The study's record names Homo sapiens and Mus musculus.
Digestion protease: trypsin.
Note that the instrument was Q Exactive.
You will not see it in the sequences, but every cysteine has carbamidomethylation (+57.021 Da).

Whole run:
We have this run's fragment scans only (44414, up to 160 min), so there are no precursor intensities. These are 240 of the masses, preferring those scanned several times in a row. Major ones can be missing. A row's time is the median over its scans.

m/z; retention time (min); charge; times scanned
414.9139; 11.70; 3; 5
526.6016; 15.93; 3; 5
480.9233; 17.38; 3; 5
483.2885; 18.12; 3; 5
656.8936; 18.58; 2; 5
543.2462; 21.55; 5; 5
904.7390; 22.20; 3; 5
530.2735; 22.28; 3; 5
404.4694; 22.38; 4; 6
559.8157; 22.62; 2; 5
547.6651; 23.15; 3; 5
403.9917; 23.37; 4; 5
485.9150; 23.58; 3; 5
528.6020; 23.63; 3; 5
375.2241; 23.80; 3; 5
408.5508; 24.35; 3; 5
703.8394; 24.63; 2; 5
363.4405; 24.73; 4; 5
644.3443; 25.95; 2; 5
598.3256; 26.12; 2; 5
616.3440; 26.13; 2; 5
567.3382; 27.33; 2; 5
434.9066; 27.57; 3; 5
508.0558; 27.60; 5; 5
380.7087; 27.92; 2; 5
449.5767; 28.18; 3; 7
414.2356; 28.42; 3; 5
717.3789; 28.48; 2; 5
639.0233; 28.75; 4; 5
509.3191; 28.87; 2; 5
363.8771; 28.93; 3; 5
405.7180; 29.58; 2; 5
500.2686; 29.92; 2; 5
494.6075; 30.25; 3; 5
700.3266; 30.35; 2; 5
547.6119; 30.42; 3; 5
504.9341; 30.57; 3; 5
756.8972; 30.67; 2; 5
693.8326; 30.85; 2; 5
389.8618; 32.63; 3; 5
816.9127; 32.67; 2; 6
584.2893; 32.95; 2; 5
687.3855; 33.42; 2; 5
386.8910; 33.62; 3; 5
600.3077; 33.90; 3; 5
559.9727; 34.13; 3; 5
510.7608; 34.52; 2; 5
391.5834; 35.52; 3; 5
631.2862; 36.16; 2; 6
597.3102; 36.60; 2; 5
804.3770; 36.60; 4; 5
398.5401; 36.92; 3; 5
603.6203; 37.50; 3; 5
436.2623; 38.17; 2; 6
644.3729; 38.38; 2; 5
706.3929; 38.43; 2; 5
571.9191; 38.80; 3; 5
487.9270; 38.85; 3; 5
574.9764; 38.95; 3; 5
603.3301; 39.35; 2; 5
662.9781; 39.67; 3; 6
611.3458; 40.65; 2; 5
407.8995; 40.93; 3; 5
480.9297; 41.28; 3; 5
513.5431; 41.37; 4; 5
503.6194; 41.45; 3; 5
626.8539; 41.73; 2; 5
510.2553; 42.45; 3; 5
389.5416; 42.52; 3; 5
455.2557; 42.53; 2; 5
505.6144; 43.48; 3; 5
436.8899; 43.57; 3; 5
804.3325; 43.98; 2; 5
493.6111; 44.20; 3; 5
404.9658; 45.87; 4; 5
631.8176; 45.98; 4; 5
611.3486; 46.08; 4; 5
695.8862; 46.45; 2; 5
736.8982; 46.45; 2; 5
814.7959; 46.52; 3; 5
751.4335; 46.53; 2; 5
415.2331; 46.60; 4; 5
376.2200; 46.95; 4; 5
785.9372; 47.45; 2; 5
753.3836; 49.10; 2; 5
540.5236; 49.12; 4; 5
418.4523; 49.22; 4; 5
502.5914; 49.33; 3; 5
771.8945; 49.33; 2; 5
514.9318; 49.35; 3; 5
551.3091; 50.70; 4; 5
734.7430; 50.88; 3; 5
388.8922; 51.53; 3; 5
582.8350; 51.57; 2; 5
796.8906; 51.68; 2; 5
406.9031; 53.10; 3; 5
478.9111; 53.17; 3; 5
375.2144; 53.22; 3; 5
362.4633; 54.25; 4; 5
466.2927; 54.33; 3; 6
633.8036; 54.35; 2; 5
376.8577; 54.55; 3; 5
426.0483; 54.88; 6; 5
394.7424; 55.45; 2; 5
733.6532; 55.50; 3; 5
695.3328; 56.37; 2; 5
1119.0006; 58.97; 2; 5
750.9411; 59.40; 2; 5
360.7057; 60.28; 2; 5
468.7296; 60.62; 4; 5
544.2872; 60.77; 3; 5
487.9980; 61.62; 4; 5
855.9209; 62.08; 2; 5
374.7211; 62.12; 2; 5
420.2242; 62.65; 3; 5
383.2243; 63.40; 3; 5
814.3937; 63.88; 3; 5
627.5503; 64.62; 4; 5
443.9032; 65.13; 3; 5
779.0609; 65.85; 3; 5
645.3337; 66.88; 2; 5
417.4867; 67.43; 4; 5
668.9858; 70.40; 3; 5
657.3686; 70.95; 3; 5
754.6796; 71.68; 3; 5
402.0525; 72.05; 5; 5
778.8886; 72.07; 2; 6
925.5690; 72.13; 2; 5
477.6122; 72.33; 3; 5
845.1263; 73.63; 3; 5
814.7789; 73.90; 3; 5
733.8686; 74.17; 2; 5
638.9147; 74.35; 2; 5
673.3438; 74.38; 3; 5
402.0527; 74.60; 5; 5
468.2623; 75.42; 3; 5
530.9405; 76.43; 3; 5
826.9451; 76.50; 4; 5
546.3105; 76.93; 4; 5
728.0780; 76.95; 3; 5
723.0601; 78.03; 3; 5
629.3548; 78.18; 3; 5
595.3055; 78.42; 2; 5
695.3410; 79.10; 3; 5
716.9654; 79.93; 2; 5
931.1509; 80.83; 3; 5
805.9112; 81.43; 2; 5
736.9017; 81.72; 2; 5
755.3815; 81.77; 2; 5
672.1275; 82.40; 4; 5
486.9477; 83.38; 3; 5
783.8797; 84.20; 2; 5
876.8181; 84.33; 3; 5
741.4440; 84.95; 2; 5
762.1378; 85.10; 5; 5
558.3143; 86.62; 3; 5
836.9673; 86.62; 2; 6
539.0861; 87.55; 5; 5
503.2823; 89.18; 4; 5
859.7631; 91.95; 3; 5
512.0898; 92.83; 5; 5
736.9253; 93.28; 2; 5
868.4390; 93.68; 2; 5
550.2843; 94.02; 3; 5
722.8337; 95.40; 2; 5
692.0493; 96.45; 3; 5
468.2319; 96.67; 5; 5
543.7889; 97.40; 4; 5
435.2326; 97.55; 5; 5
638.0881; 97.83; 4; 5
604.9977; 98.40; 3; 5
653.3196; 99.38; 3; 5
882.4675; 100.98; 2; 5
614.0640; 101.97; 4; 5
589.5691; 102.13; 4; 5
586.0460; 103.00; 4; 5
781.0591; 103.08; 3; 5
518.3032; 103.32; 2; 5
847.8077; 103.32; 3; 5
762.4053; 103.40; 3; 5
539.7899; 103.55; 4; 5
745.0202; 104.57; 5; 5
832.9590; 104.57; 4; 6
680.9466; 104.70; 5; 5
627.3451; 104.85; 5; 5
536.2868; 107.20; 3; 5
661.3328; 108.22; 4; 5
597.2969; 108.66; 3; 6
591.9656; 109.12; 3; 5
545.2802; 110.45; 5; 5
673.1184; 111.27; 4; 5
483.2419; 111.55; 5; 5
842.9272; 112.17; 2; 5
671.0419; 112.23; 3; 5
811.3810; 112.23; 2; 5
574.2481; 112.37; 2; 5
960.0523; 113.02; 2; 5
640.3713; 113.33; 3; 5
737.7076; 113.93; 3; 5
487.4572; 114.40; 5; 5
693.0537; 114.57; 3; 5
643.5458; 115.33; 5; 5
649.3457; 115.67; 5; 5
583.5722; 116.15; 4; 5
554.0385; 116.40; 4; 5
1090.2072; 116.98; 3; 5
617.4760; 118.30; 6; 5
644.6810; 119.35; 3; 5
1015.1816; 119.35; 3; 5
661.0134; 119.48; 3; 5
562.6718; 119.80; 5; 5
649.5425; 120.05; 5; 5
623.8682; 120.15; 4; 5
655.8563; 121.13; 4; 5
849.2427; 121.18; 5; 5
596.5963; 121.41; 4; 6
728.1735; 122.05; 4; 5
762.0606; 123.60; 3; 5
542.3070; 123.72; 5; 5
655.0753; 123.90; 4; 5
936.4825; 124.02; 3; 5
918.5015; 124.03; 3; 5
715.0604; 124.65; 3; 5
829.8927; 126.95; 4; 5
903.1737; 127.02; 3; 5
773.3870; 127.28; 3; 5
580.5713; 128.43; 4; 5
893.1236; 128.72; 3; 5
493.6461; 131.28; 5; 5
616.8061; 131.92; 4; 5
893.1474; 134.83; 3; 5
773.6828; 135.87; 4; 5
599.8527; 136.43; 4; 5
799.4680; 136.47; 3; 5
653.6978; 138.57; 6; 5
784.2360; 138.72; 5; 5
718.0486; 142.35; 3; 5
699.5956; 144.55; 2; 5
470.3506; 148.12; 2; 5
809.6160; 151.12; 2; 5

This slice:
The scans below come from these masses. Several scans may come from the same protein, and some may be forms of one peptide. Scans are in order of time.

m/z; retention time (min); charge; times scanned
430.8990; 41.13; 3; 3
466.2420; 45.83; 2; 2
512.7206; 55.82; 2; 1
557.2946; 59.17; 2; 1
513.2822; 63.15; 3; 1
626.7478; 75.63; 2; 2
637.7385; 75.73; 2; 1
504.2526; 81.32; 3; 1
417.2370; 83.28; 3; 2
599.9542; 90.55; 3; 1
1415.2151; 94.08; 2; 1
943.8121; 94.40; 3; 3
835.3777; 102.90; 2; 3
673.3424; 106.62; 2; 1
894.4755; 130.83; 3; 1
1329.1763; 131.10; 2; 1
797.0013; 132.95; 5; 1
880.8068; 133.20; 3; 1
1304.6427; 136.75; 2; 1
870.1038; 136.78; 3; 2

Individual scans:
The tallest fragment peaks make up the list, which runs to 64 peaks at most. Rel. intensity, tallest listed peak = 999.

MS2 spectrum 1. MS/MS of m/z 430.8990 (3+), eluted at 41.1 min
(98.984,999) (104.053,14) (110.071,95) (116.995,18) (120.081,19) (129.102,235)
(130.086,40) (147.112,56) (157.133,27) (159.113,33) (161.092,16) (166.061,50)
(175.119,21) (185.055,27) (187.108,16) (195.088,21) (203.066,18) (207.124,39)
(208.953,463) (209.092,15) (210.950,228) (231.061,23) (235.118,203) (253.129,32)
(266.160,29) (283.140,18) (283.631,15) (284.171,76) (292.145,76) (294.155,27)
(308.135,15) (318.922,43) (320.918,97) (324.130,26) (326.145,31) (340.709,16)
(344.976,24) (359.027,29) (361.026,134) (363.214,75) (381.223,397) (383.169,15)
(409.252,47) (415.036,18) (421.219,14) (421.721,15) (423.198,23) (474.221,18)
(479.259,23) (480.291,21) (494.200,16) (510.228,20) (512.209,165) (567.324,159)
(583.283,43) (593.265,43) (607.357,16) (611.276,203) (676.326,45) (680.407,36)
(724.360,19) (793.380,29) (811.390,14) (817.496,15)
Best match: TSHGEVISVPHK [near certain, 99%]
Protein: Metaxin-1 (MTX1, Q13505)
Assignments: 110.071 imm(H), 129.102 y1-H2O, 130.086 y1-NH3, 147.112 y1, 161.092 a2, 266.160 y2-H2O, 284.171 y2, 308.135 b3-H2O, 324.130 HGE internal, 326.145 b3, 340.709 y6²⁺, 363.214 y3-H2O, 381.223 y3, 383.169 b4, 421.219 SVPH internal, 423.198 HGEV internal, 480.291 y4, 494.200 b5-H2O, 512.209 b5, 567.324 y5, 583.283 a6, 593.265 b6-H2O, 611.276 b6, 680.407 y6, 724.360 b7, 793.380 b8-H2O, 811.390 b8

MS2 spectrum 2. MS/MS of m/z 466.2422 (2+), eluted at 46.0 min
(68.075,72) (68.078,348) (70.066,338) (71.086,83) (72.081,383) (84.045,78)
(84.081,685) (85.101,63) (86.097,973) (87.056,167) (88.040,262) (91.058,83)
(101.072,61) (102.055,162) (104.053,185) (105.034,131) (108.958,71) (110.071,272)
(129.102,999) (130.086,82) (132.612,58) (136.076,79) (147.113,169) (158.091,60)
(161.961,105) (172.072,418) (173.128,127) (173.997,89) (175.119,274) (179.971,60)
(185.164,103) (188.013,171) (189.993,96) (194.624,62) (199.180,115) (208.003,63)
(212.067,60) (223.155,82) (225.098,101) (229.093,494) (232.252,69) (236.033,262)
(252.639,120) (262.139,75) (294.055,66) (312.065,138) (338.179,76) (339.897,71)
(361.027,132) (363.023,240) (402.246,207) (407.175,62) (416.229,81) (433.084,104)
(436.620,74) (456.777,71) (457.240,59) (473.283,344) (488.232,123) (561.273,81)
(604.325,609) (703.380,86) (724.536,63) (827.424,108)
Best match: NGGVMAVGAR [near certain, 99%]
Protein: Translational activator of cytochrome c oxidase 1 (TACO1, Q9BSH4)
Assignments: 72.081 imm(V), 87.056 a1, 104.053 imm(M), 158.091 y1-NH3, 172.072 b2, 175.119 y1, 212.067 b3-NH3, 229.093 b3, 402.246 y4, 457.240 precursor-H2O²⁺, 473.283 y5, 604.325 y6

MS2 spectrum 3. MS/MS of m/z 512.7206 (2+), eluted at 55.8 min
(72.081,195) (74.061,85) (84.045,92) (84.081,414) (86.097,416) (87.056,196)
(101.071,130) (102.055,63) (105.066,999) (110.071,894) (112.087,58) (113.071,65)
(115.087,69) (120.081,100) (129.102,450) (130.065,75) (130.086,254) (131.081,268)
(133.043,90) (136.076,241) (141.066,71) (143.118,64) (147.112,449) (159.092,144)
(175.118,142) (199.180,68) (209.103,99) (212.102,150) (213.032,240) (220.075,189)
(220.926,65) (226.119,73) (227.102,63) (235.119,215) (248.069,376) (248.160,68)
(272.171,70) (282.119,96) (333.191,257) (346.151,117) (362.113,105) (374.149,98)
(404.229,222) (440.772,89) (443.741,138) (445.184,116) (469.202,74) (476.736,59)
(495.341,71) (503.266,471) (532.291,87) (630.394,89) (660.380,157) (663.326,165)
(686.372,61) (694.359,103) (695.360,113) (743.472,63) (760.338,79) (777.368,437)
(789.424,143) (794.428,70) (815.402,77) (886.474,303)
Best match: SCNMQAWK [near certain, 99%]
Protein: Malonyl-CoA-acyl carrier protein transacylase, mitochondrial (MCAT, Q8IVS2)
Assignments: 84.045 imm(Q-NH3), 84.081 imm(K-NH3), 87.056 imm(N), 101.071 imm(Q), 129.102 y1-H2O, 130.086 y1-NH3, 133.043 imm(C(cam)), 147.112 y1, 159.092 imm(W), 220.075 a2, 248.069 b2, 333.191 y2, 362.113 b3, 374.149 NMQ internal, 404.229 y3, 445.184 NMQA internal, 469.202 y7²⁺, 532.291 y4, 663.326 y5, 760.338 y6-NH3, 777.368 y6

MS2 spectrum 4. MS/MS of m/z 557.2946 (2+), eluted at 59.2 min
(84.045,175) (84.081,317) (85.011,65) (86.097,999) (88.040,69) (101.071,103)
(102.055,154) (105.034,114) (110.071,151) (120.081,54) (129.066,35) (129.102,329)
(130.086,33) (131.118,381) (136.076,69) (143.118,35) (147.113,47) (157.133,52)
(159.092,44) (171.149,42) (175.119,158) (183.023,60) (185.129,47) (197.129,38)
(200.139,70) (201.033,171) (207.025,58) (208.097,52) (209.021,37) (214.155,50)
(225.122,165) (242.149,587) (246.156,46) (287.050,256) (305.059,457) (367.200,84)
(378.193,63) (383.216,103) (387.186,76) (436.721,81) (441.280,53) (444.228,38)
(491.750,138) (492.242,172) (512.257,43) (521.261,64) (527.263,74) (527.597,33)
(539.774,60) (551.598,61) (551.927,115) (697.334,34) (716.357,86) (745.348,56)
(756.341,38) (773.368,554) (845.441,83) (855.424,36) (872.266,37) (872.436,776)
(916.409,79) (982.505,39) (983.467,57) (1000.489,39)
Best match: LQVGGFEHAR [near certain, 99%]
Protein: Mitochondrial thiamine pyrophosphate carrier (SLC25A19, Q9HC21)
Assignments: 84.045 imm(E-H2O), 86.097 imm(L/I), 101.071 imm(Q), 102.055 imm(E), 110.071 imm(H), 120.081 imm(F), 175.119 y1, 214.155 a2, 225.122 b2-NH3, 242.149 b2, 246.156 y2, 383.216 y3, 387.186 y7²⁺, 436.721 y8²⁺, 491.750 y9-H2O²⁺, 492.242 y9-NH3²⁺, 512.257 y4, 756.341 y7-NH3, 773.368 y7, 872.436 y8, 983.467 y9-NH3, 1000.489 y9

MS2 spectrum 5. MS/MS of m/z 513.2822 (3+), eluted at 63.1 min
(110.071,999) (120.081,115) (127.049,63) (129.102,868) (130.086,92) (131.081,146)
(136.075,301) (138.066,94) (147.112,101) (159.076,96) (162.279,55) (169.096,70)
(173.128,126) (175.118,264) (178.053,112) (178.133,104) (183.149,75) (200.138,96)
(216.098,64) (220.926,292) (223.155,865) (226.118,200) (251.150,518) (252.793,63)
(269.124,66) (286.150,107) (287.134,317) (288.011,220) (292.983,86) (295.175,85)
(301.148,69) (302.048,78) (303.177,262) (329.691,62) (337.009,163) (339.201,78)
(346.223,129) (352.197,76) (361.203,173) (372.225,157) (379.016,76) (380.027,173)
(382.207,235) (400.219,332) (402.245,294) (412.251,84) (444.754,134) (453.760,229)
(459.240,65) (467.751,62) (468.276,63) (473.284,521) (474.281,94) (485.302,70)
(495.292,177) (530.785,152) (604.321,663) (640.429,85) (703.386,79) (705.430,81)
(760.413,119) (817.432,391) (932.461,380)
Against scan 2, this peptide measures about 606.35 Da heavier. Shared peaks include that scan's y1, y4, y5 and y6.
Best match: HILNKN[Deamidated]GGVMAVGAR [near certain, 99%]
Protein: Translational activator of cytochrome c oxidase 1 (TACO1, Q9BSH4)
Assignments: 110.071 imm(H), 175.118 y1, 223.155 a2, 251.150 b2, 286.150 y3-NH3, 295.175 b5-NH3²⁺, 301.148 KN[Deamidated]G internal, 303.177 y3, 346.223 b3-H2O, 352.197 y7²⁺, 361.203 b6²⁺, 402.245 y4, 459.240 b9-NH3²⁺, 473.284 y5, 530.785 y11²⁺, 604.321 y6, 703.386 y7, 760.413 y8, 817.432 y9, 932.461 y10

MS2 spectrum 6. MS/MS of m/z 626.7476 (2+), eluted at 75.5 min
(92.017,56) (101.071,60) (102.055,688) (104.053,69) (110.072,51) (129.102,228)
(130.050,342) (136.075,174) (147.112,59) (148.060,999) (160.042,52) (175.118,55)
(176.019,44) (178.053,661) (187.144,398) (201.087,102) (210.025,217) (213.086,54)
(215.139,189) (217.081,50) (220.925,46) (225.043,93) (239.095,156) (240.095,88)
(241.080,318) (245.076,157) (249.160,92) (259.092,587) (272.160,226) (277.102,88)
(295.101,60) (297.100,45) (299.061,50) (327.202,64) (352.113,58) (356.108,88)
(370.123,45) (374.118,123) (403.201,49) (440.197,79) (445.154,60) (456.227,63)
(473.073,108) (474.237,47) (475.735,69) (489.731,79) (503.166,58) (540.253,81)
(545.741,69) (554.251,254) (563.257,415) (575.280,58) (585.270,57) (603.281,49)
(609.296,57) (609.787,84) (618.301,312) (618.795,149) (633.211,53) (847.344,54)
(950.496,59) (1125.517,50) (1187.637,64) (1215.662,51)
Best match: TLGMAEEDEEE [near certain, 99%]
Protein: Metaxin-1 (MTX1, Q13505)
Assignments: 102.055 imm(E), 104.053 imm(M), 130.050 y1-H2O, 148.060 y1, 187.144 a2, 215.139 b2, 259.092 y2-H2O, 272.160 b3, 277.102 y2, 356.108 EED-H2O internal, 374.118 EED internal, 403.201 b4, 445.154 AEED internal, 456.227 b5-H2O, 474.237 b5, 503.166 y4-H2O, 585.270 b6-H2O, 603.281 b6, 847.344 b8

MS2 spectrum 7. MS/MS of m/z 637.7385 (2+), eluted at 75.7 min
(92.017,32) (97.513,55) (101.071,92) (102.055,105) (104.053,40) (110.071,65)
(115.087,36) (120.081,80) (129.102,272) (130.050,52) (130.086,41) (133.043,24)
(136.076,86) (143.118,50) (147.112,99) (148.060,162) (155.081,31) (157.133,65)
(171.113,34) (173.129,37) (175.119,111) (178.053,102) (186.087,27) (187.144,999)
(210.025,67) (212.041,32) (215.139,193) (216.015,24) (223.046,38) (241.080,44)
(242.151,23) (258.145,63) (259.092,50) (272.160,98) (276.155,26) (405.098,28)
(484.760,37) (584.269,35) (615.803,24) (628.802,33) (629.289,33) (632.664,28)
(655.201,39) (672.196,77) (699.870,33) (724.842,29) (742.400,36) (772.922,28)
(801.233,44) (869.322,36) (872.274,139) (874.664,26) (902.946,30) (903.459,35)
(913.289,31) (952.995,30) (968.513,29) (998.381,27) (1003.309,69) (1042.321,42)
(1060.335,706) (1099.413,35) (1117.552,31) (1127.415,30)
Compared with scan 6, the neutral mass is about 21.98 Da heavier. Shared peaks include scan 6's b2, b3 and y1. Shifted by that mass: that scan's b8 to 869.322.
Best match: TLGMAEEDEEE and a sodium ion in place of a proton (+21.982 Da), position not fixed by the fragments [very likely, 90%]
Protein: Metaxin-1 (MTX1, Q13505)
Assignments: 102.055 imm(E), 104.053 imm(M), 130.050 y1-H2O, 143.118 LG-CO internal, 148.060 y1, 171.113 LG internal, 187.144 a2, 215.139 b2, 259.092 y2-H2O, 272.160 b3, 672.196 y5, 801.233 y6, 869.322 b8, 872.274 y7, 998.381 b9, 1003.309 y8, 1042.321 y9-H2O, 1060.335 y9, 1099.413 a10, 1127.415 b10

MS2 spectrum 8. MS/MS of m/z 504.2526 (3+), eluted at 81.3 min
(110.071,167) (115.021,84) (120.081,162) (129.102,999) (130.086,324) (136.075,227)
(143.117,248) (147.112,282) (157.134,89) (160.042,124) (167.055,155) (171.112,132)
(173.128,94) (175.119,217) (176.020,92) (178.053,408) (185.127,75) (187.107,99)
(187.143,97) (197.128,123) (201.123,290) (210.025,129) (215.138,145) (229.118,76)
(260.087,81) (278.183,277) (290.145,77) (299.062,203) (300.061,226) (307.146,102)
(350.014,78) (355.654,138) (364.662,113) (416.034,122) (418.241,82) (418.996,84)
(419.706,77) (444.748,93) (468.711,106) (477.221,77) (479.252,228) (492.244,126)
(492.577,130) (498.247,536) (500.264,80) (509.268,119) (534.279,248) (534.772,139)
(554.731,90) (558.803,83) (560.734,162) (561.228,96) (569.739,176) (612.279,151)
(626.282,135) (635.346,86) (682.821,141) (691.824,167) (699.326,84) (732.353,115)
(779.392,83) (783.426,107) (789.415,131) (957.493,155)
Best match: IARELAEDDSILK with a calcium ion in place of two protons (+37.947 Da) (unlocalised) [very likely, 90%]
Protein: ATP synthase F(0) complex subunit e, mitochondrial (ATP5ME, P56385)
Assignments: 129.102 y1-H2O, 130.086 y1-NH3, 147.112 y1, 157.134 a2, 185.127 b2, 187.143 y3²⁺, 307.146 y5²⁺, 355.654 y6-H2O²⁺, 364.662 y6²⁺, 498.247 precursor-H2O³⁺, 560.734 b10-H2O²⁺, 561.228 b10-NH3²⁺, 569.739 b10²⁺, 626.282 b11²⁺, 682.821 b12²⁺, 699.326 y12²⁺, 783.426 b7

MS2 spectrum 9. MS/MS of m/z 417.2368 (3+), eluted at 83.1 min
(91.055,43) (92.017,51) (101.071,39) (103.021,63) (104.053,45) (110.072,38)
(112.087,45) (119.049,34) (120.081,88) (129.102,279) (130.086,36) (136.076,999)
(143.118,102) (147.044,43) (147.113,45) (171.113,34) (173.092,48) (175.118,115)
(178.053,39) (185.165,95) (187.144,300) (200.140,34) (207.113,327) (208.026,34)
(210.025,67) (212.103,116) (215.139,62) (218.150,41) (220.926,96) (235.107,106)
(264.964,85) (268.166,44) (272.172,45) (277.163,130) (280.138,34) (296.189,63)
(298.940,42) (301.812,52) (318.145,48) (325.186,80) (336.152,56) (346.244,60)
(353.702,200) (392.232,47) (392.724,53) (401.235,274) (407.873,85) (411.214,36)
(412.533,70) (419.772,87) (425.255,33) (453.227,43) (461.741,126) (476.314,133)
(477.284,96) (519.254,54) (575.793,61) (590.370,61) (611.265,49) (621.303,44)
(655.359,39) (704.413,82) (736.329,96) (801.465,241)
Best match: YATLPNIMKAK [near certain, 99%]
Protein: Electron transfer flavoprotein subunit beta (ETFB, P38117)
Assignments: 104.053 imm(M), 129.102 y1-H2O, 130.086 y1-NH3, 136.076 imm(Y), 147.113 y1, 173.092 AT internal, 187.144 TL-CO internal, 200.140 y2-H2O, 207.113 a2, 212.103 PN internal, 215.139 TL internal, 218.150 y2, 235.107 b2, 318.145 b3-H2O, 325.186 LPN internal, 336.152 b3, 346.244 y3, 392.724 y7-NH3²⁺, 401.235 y7²⁺, 477.284 y4, 590.370 y5, 655.359 PNIMKA internal, 704.413 y6, 801.465 y7

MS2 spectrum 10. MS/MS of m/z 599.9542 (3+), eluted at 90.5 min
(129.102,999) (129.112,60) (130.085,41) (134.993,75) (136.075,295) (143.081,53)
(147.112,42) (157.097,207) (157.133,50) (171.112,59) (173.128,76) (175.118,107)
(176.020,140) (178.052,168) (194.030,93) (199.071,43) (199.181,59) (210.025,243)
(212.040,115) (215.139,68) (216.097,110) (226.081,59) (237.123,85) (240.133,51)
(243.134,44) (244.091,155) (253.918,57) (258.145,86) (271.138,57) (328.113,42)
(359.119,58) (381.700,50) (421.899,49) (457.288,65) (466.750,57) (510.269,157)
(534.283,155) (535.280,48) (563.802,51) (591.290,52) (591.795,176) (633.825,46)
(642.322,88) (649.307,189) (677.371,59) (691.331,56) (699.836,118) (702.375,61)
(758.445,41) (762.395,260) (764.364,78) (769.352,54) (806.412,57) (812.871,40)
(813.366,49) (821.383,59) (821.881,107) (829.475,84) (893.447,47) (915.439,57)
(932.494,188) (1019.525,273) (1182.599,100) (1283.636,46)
Best match: GVNEDTYSGILDCARK [near certain, 99%]
Protein: Mitochondrial glutamate carrier 1 (SLC25A22, Q9H936)
Assignments: 129.102 a2, 129.112 imm(R), 130.085 y1-NH3, 136.075 imm(Y), 147.112 y1, 157.097 b2, 171.112 GI internal, 216.097 NE-CO internal, 226.081 NE-H2O internal, 240.133 SGI-H2O internal, 244.091 NE internal, 258.145 SGI internal, 271.138 b3, 359.119 NED internal, 381.700 y6²⁺, 466.750 y8²⁺, 510.269 y9²⁺, 534.283 y4, 591.795 y10²⁺, 642.322 y11²⁺, 649.307 y5, 691.331 y12-NH3²⁺, 699.836 y12²⁺, 762.395 y6, 764.364 y13²⁺, 812.871 y14-NH3²⁺, 813.366 y14-NH3²⁺ M+1, 821.383 y14²⁺, 821.881 y14²⁺ M+1, 932.494 y8, 1019.525 y9, 1182.599 y10, 1283.636 y11

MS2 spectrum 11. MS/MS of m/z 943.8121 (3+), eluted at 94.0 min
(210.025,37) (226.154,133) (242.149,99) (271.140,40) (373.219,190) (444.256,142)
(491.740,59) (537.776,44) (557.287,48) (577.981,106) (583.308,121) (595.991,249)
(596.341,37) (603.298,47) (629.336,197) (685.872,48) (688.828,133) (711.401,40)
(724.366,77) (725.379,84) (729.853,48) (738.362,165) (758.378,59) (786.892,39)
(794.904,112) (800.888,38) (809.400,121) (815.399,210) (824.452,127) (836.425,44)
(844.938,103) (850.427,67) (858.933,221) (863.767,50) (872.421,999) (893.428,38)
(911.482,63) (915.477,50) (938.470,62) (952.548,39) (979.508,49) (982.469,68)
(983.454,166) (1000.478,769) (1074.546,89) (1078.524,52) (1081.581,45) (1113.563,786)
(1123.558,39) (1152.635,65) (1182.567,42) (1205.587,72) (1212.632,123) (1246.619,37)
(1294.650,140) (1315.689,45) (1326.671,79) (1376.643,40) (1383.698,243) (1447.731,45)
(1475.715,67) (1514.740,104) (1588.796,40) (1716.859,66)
Best match: AGIPKEEVKEAYMGNVLQGGEGQAPTR [near certain, 99%]
Protein: Acetyl-CoA acetyltransferase, mitochondrial (ACAT1, P24752)
Assignments: 226.154 PK internal, 242.149 b3, 271.140 GNV internal, 373.219 y3, 444.256 y4, 491.740 y10-H2O²⁺, 557.287 y11²⁺, 583.308 PKEEV internal, 596.341 b6, 629.336 y6, 711.401 PKEEVK internal, 725.379 b7, 758.378 y7, 800.888 b15-NH3²⁺, 809.400 b15²⁺, 815.399 y8, 824.452 b8, 850.427 b16-NH3²⁺, 858.933 b16²⁺, 872.421 y9, 915.477 b17²⁺, 952.548 b9, 979.508 b18²⁺, 982.469 y10-H2O, 983.454 y10-NH3, 1000.478 y10, 1081.581 b10, 1113.563 y11, 1152.635 b11, 1212.632 y12, 1294.650 y24²⁺, 1315.689 b12, 1326.671 y13, 1383.698 y14, 1514.740 y15, 1716.859 b16

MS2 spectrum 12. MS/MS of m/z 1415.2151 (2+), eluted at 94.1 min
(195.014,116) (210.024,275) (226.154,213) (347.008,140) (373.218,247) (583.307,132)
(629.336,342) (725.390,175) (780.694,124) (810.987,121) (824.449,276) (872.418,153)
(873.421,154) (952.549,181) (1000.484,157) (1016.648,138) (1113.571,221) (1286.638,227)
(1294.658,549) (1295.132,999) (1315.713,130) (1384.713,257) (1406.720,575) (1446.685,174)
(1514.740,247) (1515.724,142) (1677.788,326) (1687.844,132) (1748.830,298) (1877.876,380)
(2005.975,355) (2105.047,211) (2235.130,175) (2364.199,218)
Same neutral mass as scan 11, in a different charge state and at about the same time. Recurring here: scan 11's b12, y3, y6, y9, y10, y11, y15 and y24²⁺.
Best match: AGIPKEEVKEAYMGNVLQGGEGQAPTR [very likely, 90%]
Protein: Acetyl-CoA acetyltransferase, mitochondrial (ACAT1, P24752)
Assignments: 226.154 PK internal, 373.218 y3, 583.307 PKEEV internal, 629.336 y6, 725.390 b7, 824.449 b8, 872.418 y9, 873.421 y9 M+1, 952.549 b9, 1000.484 y10, 1113.571 y11, 1294.658 y24²⁺, 1315.713 b12, 1406.720 precursor-NH3²⁺, 1514.740 y15, 1677.788 y16, 1748.830 y17, 1877.876 y18, 2005.975 y19, 2105.047 y20

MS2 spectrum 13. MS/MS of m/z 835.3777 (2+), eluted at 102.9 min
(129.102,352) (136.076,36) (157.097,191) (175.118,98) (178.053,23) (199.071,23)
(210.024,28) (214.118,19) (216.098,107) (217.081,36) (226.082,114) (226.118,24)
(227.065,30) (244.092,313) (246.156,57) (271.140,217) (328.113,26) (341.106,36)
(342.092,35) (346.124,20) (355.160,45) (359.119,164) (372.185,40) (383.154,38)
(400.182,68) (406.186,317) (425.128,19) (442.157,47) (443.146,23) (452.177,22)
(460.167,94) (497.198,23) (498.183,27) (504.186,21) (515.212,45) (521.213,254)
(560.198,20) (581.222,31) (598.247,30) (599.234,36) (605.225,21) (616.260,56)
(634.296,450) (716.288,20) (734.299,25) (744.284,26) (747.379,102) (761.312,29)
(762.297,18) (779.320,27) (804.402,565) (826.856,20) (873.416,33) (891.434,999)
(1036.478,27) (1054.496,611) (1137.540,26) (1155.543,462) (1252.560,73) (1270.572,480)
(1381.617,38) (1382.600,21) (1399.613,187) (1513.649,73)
Against scan 10, this peptide measures about 128.10 Da lighter. Recurring here: that scan's b2 and b3. Shifted by that mass: scan 10's y4 to 406.186 (y3 here), y5 to 521.213 (y4 here), y6 to 634.296 (y5 here), y8 to 804.402 (y7 here), y9 to 891.434 (y8 here).
Best match: GVNEDTYSGILDCAR [near certain, 99%]
Protein: Mitochondrial glutamate carrier 1 (SLC25A22, Q9H936)
Assignments: 129.102 a2, 136.076 imm(Y), 157.097 b2, 175.118 y1, 199.071 DT-H2O internal, 214.118 VN internal, 216.098 NE-CO internal, 217.081 DT internal, 226.082 NE-H2O internal, 244.092 NE internal, 246.156 y2, 271.140 b3, 328.113 EDT-H2O internal, 341.106 NED-H2O internal, 346.124 EDT internal, 359.119 NED internal, 372.185 a4, 383.154 b4-NH3, 400.182 b4, 406.186 y3, 460.167 NEDT internal, 497.198 b5-H2O, 498.183 b5-NH3, 504.186 y4-NH3, 515.212 b5, 521.213 y4, 598.247 b6-H2O, 599.234 b6-NH3, 616.260 b6, 634.296 y5, 747.379 y6, 761.312 b7-H2O, 762.297 b7-NH3, 779.320 b7, 804.402 y7, 826.856 precursor-NH3²⁺, 873.416 y8-H2O, 891.434 y8, 1054.496 y9, 1137.540 y10-H2O, 1155.543 y10, 1252.560 y11-H2O, 1270.572 y11, 1399.613 y12, 1513.649 y13

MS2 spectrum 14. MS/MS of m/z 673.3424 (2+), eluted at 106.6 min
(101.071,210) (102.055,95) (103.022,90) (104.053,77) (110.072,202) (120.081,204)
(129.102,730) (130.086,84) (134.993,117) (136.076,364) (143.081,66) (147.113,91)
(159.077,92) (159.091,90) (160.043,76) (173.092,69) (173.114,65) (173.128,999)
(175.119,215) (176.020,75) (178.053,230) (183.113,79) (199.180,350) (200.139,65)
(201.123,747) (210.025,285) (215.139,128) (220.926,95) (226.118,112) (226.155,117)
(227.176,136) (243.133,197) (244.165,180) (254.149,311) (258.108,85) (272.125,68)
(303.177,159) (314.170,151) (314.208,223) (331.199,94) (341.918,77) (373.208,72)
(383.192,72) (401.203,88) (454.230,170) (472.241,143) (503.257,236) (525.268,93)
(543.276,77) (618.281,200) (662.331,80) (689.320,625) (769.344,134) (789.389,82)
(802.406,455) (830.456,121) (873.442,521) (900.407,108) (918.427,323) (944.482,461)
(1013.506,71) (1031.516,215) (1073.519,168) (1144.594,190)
Best match: none found
Some peaks fit a peptide that may have been co-isolated: ASLEAAIADAEQR, charge 2, m/z 672.84; its peaks: 159.077 b2, 175.119 y1, 303.177 y2, 401.203 b4, 472.241 b5, 503.257 y4, 543.276 b6, 618.281 y5, 689.320 y6, 802.406 y7, 873.442 y8, 944.482 y9, 1073.519 y10

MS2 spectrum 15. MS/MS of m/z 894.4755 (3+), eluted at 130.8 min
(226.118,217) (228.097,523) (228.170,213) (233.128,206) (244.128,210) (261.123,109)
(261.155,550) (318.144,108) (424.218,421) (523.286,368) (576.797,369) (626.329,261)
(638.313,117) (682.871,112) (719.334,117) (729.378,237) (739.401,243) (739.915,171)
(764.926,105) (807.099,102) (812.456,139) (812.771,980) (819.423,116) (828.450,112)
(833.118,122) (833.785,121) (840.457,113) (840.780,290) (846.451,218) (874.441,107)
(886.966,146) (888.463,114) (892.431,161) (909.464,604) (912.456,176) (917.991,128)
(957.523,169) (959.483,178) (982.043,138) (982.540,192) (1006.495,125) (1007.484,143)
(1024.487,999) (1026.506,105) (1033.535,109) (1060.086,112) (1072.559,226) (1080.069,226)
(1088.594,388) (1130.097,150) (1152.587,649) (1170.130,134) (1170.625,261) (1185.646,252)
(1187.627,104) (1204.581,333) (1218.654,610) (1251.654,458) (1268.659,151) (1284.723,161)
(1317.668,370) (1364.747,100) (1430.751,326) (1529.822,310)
Best match: GSTPYGGVKLEDLIVKDGLTDVYNK [near certain, 99%]
Protein: Acetyl-CoA acetyltransferase, mitochondrial (ACAT1, P24752)
Assignments: 228.097 b3-H2O, 228.170 VK internal, 233.128 PY-CO internal, 244.128 y2-NH3, 261.123 PY internal, 261.155 y2, 318.144 PYG internal, 424.218 y3, 523.286 y4, 576.797 y10²⁺, 626.329 y11²⁺, 638.313 y5, 682.871 y12²⁺, 719.334 b8, 812.771 y22³⁺, 846.451 y23³⁺, 886.966 b17²⁺, 888.463 precursor-H2O³⁺, 892.431 y8-NH3, 909.464 y8, 917.991 y16²⁺, 982.043 y17²⁺, 982.540 y17²⁺ M+1, 1024.487 y9, 1060.086 y19²⁺, 1080.069 b21²⁺, 1088.594 y20²⁺, 1152.587 y10, 1170.130 y21²⁺, 1170.625 y21²⁺ M+1, 1204.581 b12, 1218.654 y22²⁺, 1251.654 y11, 1317.668 b13, 1364.747 y12, 1430.751 b14, 1529.822 b15

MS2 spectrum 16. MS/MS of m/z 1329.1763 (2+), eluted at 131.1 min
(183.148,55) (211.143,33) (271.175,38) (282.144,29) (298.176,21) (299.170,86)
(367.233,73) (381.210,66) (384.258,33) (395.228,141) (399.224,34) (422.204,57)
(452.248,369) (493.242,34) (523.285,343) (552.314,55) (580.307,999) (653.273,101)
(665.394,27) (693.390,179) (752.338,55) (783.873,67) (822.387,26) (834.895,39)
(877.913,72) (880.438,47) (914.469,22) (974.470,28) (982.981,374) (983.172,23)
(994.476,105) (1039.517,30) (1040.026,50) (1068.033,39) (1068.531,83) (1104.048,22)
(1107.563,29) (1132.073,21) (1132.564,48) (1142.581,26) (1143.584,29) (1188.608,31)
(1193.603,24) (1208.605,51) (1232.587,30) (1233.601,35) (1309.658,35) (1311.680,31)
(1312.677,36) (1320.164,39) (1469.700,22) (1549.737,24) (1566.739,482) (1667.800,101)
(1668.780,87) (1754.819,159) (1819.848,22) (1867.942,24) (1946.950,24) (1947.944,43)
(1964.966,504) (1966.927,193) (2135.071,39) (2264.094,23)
Best match: [Gln->pyro-Glu]-QAVLGAGLPISTPCTTINKVCASGMK [near certain, 99%]
Protein: Acetyl-CoA acetyltransferase, mitochondrial (ACAT1, P24752)
Assignments: 183.148 LP-CO internal, 211.143 LP internal, 282.144 b3, 298.176 PIS internal, 299.170 LGAG internal, 367.233 a4, 395.228 b4, 399.224 PIST internal, 422.204 y4, 452.248 b5, 493.242 y5, 523.285 b6, 552.314 a7, 580.307 b7, 653.273 y6, 665.394 a8, 693.390 b8, 752.338 y7, 783.873 y14²⁺, 877.913 y16²⁺, 880.438 y8, 974.470 y18-NH3²⁺, 982.981 y18²⁺, 994.476 y9, 1039.517 y19²⁺, 1040.026 y19²⁺ M+1, 1068.033 y20²⁺, 1068.531 y20²⁺ M+1, 1107.563 y10, 1132.073 y22²⁺, 1188.608 y23²⁺, 1208.605 y11, 1309.658 y12, 1320.164 precursor-H2O²⁺, 1469.700 y13, 1566.739 y14, 1667.800 y15, 1754.819 y16, 1946.950 y18-H2O, 1947.944 y18-NH3, 1964.966 y18, 2135.071 y20

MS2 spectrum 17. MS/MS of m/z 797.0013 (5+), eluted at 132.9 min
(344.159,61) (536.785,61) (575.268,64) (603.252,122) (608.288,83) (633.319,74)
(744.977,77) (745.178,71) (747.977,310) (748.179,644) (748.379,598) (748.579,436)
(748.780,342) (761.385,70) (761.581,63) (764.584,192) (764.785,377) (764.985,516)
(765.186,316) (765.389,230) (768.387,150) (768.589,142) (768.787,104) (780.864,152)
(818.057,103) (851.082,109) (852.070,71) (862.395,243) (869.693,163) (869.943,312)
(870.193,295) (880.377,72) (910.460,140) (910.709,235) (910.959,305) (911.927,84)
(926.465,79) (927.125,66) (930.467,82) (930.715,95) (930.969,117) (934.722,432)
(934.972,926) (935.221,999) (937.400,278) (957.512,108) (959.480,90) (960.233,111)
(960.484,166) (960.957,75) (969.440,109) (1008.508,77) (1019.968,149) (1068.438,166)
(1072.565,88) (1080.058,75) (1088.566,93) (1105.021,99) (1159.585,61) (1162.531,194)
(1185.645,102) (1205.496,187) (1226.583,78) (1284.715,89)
Best match: GSTPYGGVKLEDLIVKDGLTDVYNKIHMGSCAENTAK [very likely, 90%]
Protein: Acetyl-CoA acetyltransferase, mitochondrial (ACAT1, P24752)
Assignments: 575.268 y15³⁺, 603.252 y11²⁺, 608.288 y16³⁺, 633.319 y6, 747.977 y34⁵⁺, 748.179 y34⁵⁺ M+1, 748.379 y34⁵⁺ M+2, 748.579 y34⁵⁺ M+3, 780.864 y14²⁺, 818.057 y22³⁺, 851.082 y23³⁺, 862.395 y15²⁺, 880.377 y8, 911.927 y16²⁺, 926.465 y25³⁺, 937.400 y9, 969.440 y17²⁺, 1019.968 y18²⁺, 1068.438 y10, 1080.058 b21²⁺, 1105.021 y20²⁺, 1162.531 y21²⁺, 1205.496 y11, 1226.583 y22²⁺

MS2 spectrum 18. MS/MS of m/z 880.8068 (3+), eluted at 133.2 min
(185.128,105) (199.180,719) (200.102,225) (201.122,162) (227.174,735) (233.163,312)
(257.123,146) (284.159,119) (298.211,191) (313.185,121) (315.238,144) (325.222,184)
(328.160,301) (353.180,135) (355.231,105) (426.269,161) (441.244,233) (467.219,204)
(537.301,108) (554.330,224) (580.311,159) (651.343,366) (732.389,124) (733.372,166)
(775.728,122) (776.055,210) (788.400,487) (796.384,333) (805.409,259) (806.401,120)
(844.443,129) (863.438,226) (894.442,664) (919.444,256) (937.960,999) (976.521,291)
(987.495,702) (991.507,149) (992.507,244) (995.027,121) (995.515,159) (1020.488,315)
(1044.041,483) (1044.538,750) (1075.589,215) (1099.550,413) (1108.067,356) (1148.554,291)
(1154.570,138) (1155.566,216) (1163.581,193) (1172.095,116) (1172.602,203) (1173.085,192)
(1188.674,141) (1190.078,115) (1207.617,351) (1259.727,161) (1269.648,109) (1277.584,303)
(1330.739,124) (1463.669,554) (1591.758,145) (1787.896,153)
Best match: LLAQQLVSPVKWEQTMHAIYER [near certain, 99%]
Protein: Malonyl-CoA-acyl carrier protein transacylase, mitochondrial (MCAT, Q8IVS2)
Assignments: 185.128 LA internal, 199.180 a2, 200.102 AQ internal, 227.174 b2, 257.123 QQ internal, 284.159 VSP internal, 298.211 b3, 313.185 LAQ internal, 325.222 PVK internal, 328.160 AQQ internal, 426.269 b4, 441.244 LAQQ internal, 467.219 y3, 537.301 b5-NH3, 554.330 b5, 580.311 y4, 651.343 y5, 788.400 y6, 796.384 y12²⁺, 805.409 y20³⁺, 894.442 y14²⁺, 919.444 y7, 937.960 y15²⁺, 987.495 y16²⁺, 1020.488 y8, 1044.041 y17²⁺, 1044.538 y17²⁺ M+1, 1099.550 y18-NH3²⁺, 1108.067 y18²⁺, 1148.554 y9, 1163.581 y19-NH3²⁺, 1172.095 y19²⁺, 1172.602 y19²⁺ M+1, 1207.617 y20²⁺, 1277.584 y10, 1463.669 y11, 1591.758 y12, 1787.896 y14

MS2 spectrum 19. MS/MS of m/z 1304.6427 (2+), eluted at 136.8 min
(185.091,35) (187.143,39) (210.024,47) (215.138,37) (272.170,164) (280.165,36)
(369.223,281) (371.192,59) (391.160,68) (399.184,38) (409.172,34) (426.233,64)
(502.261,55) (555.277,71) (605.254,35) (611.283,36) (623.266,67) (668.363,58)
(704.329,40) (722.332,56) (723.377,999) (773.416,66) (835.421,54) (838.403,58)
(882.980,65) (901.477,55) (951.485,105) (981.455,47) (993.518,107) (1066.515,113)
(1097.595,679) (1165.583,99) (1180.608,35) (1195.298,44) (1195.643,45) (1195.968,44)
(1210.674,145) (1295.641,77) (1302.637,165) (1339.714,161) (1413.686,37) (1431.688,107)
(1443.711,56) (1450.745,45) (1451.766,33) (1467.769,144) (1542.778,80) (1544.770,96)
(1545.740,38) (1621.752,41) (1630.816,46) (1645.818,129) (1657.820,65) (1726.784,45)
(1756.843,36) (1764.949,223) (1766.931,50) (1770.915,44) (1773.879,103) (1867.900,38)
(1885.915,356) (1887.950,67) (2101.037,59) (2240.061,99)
Best match: SYSAVDVLQTLEHVDLDPQEPPR [near certain, 99%]
Protein: Malonyl-CoA-acyl carrier protein transacylase, mitochondrial (MCAT, Q8IVS2)
Assignments: 187.143 TL-CO internal, 215.138 TL internal, 272.170 y2, 369.223 y3, 391.160 b4-H2O, 409.172 b4, 605.254 b6-H2O, 623.266 b6, 704.329 b7-H2O, 722.332 b7, 723.377 y6, 835.421 b8, 838.403 y7, 951.485 y8, 993.518 y17²⁺, 1066.515 y9, 1165.583 y10, 1295.641 precursor-H2O²⁺, 1302.637 y11, 1413.686 y12-H2O, 1431.688 y12, 1443.711 b13, 1542.778 b14, 1544.770 y13, 1645.818 y14, 1657.820 b15, 1756.843 y15-NH3, 1773.879 y15, 1867.900 b17-H2O, 1885.915 b17, 2101.037 y18, 2240.061 b20

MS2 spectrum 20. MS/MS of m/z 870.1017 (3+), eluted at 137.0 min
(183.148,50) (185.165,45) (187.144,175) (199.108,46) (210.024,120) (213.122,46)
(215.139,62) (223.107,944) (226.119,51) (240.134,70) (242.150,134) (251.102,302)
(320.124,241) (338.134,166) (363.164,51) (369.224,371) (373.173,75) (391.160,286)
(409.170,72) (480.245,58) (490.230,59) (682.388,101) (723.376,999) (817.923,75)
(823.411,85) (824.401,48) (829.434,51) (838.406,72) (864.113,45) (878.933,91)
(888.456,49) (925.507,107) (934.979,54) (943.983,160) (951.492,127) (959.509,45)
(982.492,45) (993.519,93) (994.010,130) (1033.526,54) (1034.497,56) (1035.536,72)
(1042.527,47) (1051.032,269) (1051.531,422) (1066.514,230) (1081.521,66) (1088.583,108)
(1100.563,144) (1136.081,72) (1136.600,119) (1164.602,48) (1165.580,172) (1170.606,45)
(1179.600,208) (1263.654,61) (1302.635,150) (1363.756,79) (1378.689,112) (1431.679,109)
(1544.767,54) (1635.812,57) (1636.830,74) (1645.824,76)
Same neutral mass as scan 19, in a different charge state and at about the same time. Recurring here: that scan's y8, y9, y10, y11, y12, y13, y14 and y17²⁺.
Best match: SYSAVDVLQTLEHVDLDPQEPPR [near certain, 99%]
Protein: Malonyl-CoA-acyl carrier protein transacylase, mitochondrial (MCAT, Q8IVS2)
Assignments: 187.144 TL-CO internal, 215.139 TL internal, 223.107 a2, 226.119 PQ internal, 242.150 LQ internal, 251.102 b2, 320.124 b3-H2O, 338.134 b3, 369.224 y3, 373.173 SAVD internal, 391.160 b4-H2O, 409.170 b4, 490.230 b5-H2O, 723.376 y6, 823.411 y14²⁺, 838.406 y7, 878.933 y15-NH3²⁺, 934.979 y16-H2O²⁺, 943.983 y16²⁺, 951.492 y8, 993.519 y17²⁺, 1051.032 y18²⁺, 1051.531 y18²⁺ M+1, 1066.514 y9, 1100.563 y19²⁺, 1136.081 y20²⁺, 1165.580 y10, 1179.600 y21²⁺, 1302.635 y11, 1431.679 y12, 1544.767 y13, 1645.824 y14

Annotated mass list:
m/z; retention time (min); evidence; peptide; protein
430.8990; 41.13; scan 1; TSHGEVISVPHK; MTX1
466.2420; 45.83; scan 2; NGGVMAVGAR; TACO1
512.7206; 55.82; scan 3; SCNMQAWK; MCAT
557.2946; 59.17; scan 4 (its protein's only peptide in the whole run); LQVGGFEHAR; SLC25A19 (rests on one peptide)
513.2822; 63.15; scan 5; HILNKN[Deamidated]GGVMAVGAR; TACO1
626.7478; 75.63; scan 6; TLGMAEEDEEE; MTX1
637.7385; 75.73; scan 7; TLGMAEEDEEE with a sodium ion in place of a proton (+21.982 Da); the site is not settled; MTX1
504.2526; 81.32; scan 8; IARELAEDDSILK and a calcium ion in place of two protons (+37.947 Da), position not fixed by the fragments; ATP5ME
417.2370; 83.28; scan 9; YATLPNIMKAK; ETFB
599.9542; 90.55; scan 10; GVNEDTYSGILDCARK; SLC25A22
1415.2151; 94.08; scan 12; AGIPKEEVKEAYMGNVLQGGEGQAPTR; ACAT1
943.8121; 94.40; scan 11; AGIPKEEVKEAYMGNVLQGGEGQAPTR; ACAT1
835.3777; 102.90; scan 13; GVNEDTYSGILDCAR; SLC25A22
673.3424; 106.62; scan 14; no label; -
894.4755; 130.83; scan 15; GSTPYGGVKLEDLIVKDGLTDVYNK; ACAT1
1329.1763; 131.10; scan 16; [Gln->pyro-Glu]-QAVLGAGLPISTPCTTINKVCASGMK; ACAT1
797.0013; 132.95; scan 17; GSTPYGGVKLEDLIVKDGLTDVYNKIHMGSCAENTAK; ACAT1
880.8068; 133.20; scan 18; LLAQQLVSPVKWEQTMHAIYER; MCAT
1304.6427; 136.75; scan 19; SYSAVDVLQTLEHVDLDPQEPPR; MCAT
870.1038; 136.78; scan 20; SYSAVDVLQTLEHVDLDPQEPPR; MCAT

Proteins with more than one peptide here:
- Scans 1, 6 and 7: 2 peptides of Metaxin-1 (MTX1, Q13505). These scans cover residues 207-218 and 456-466 of its 466 residues.
- Scans 2 and 5: 2 peptides of Translational activator of cytochrome c oxidase 1 (TACO1, Q9BSH4). These scans cover residues 166-180 of its 297 residues.
- Scans 3, 18, 19 and 20: 3 peptides of Malonyl-CoA-acyl carrier protein transacylase, mitochondrial (MCAT, Q8IVS2). These scans cover residues 315-336 and 360-390 of its 390 residues.
- Scans 10 and 13: 2 peptides of Mitochondrial glutamate carrier 1 (SLC25A22, Q9H936). These scans cover residues 259-274 of its 323 residues.
- Scans 11, 12, 15, 16 and 17: 4 peptides of Acetyl-CoA acetyltransferase, mitochondrial (ACAT1, P24752). These scans cover residues 79-131 and 166-202 of its 427 residues.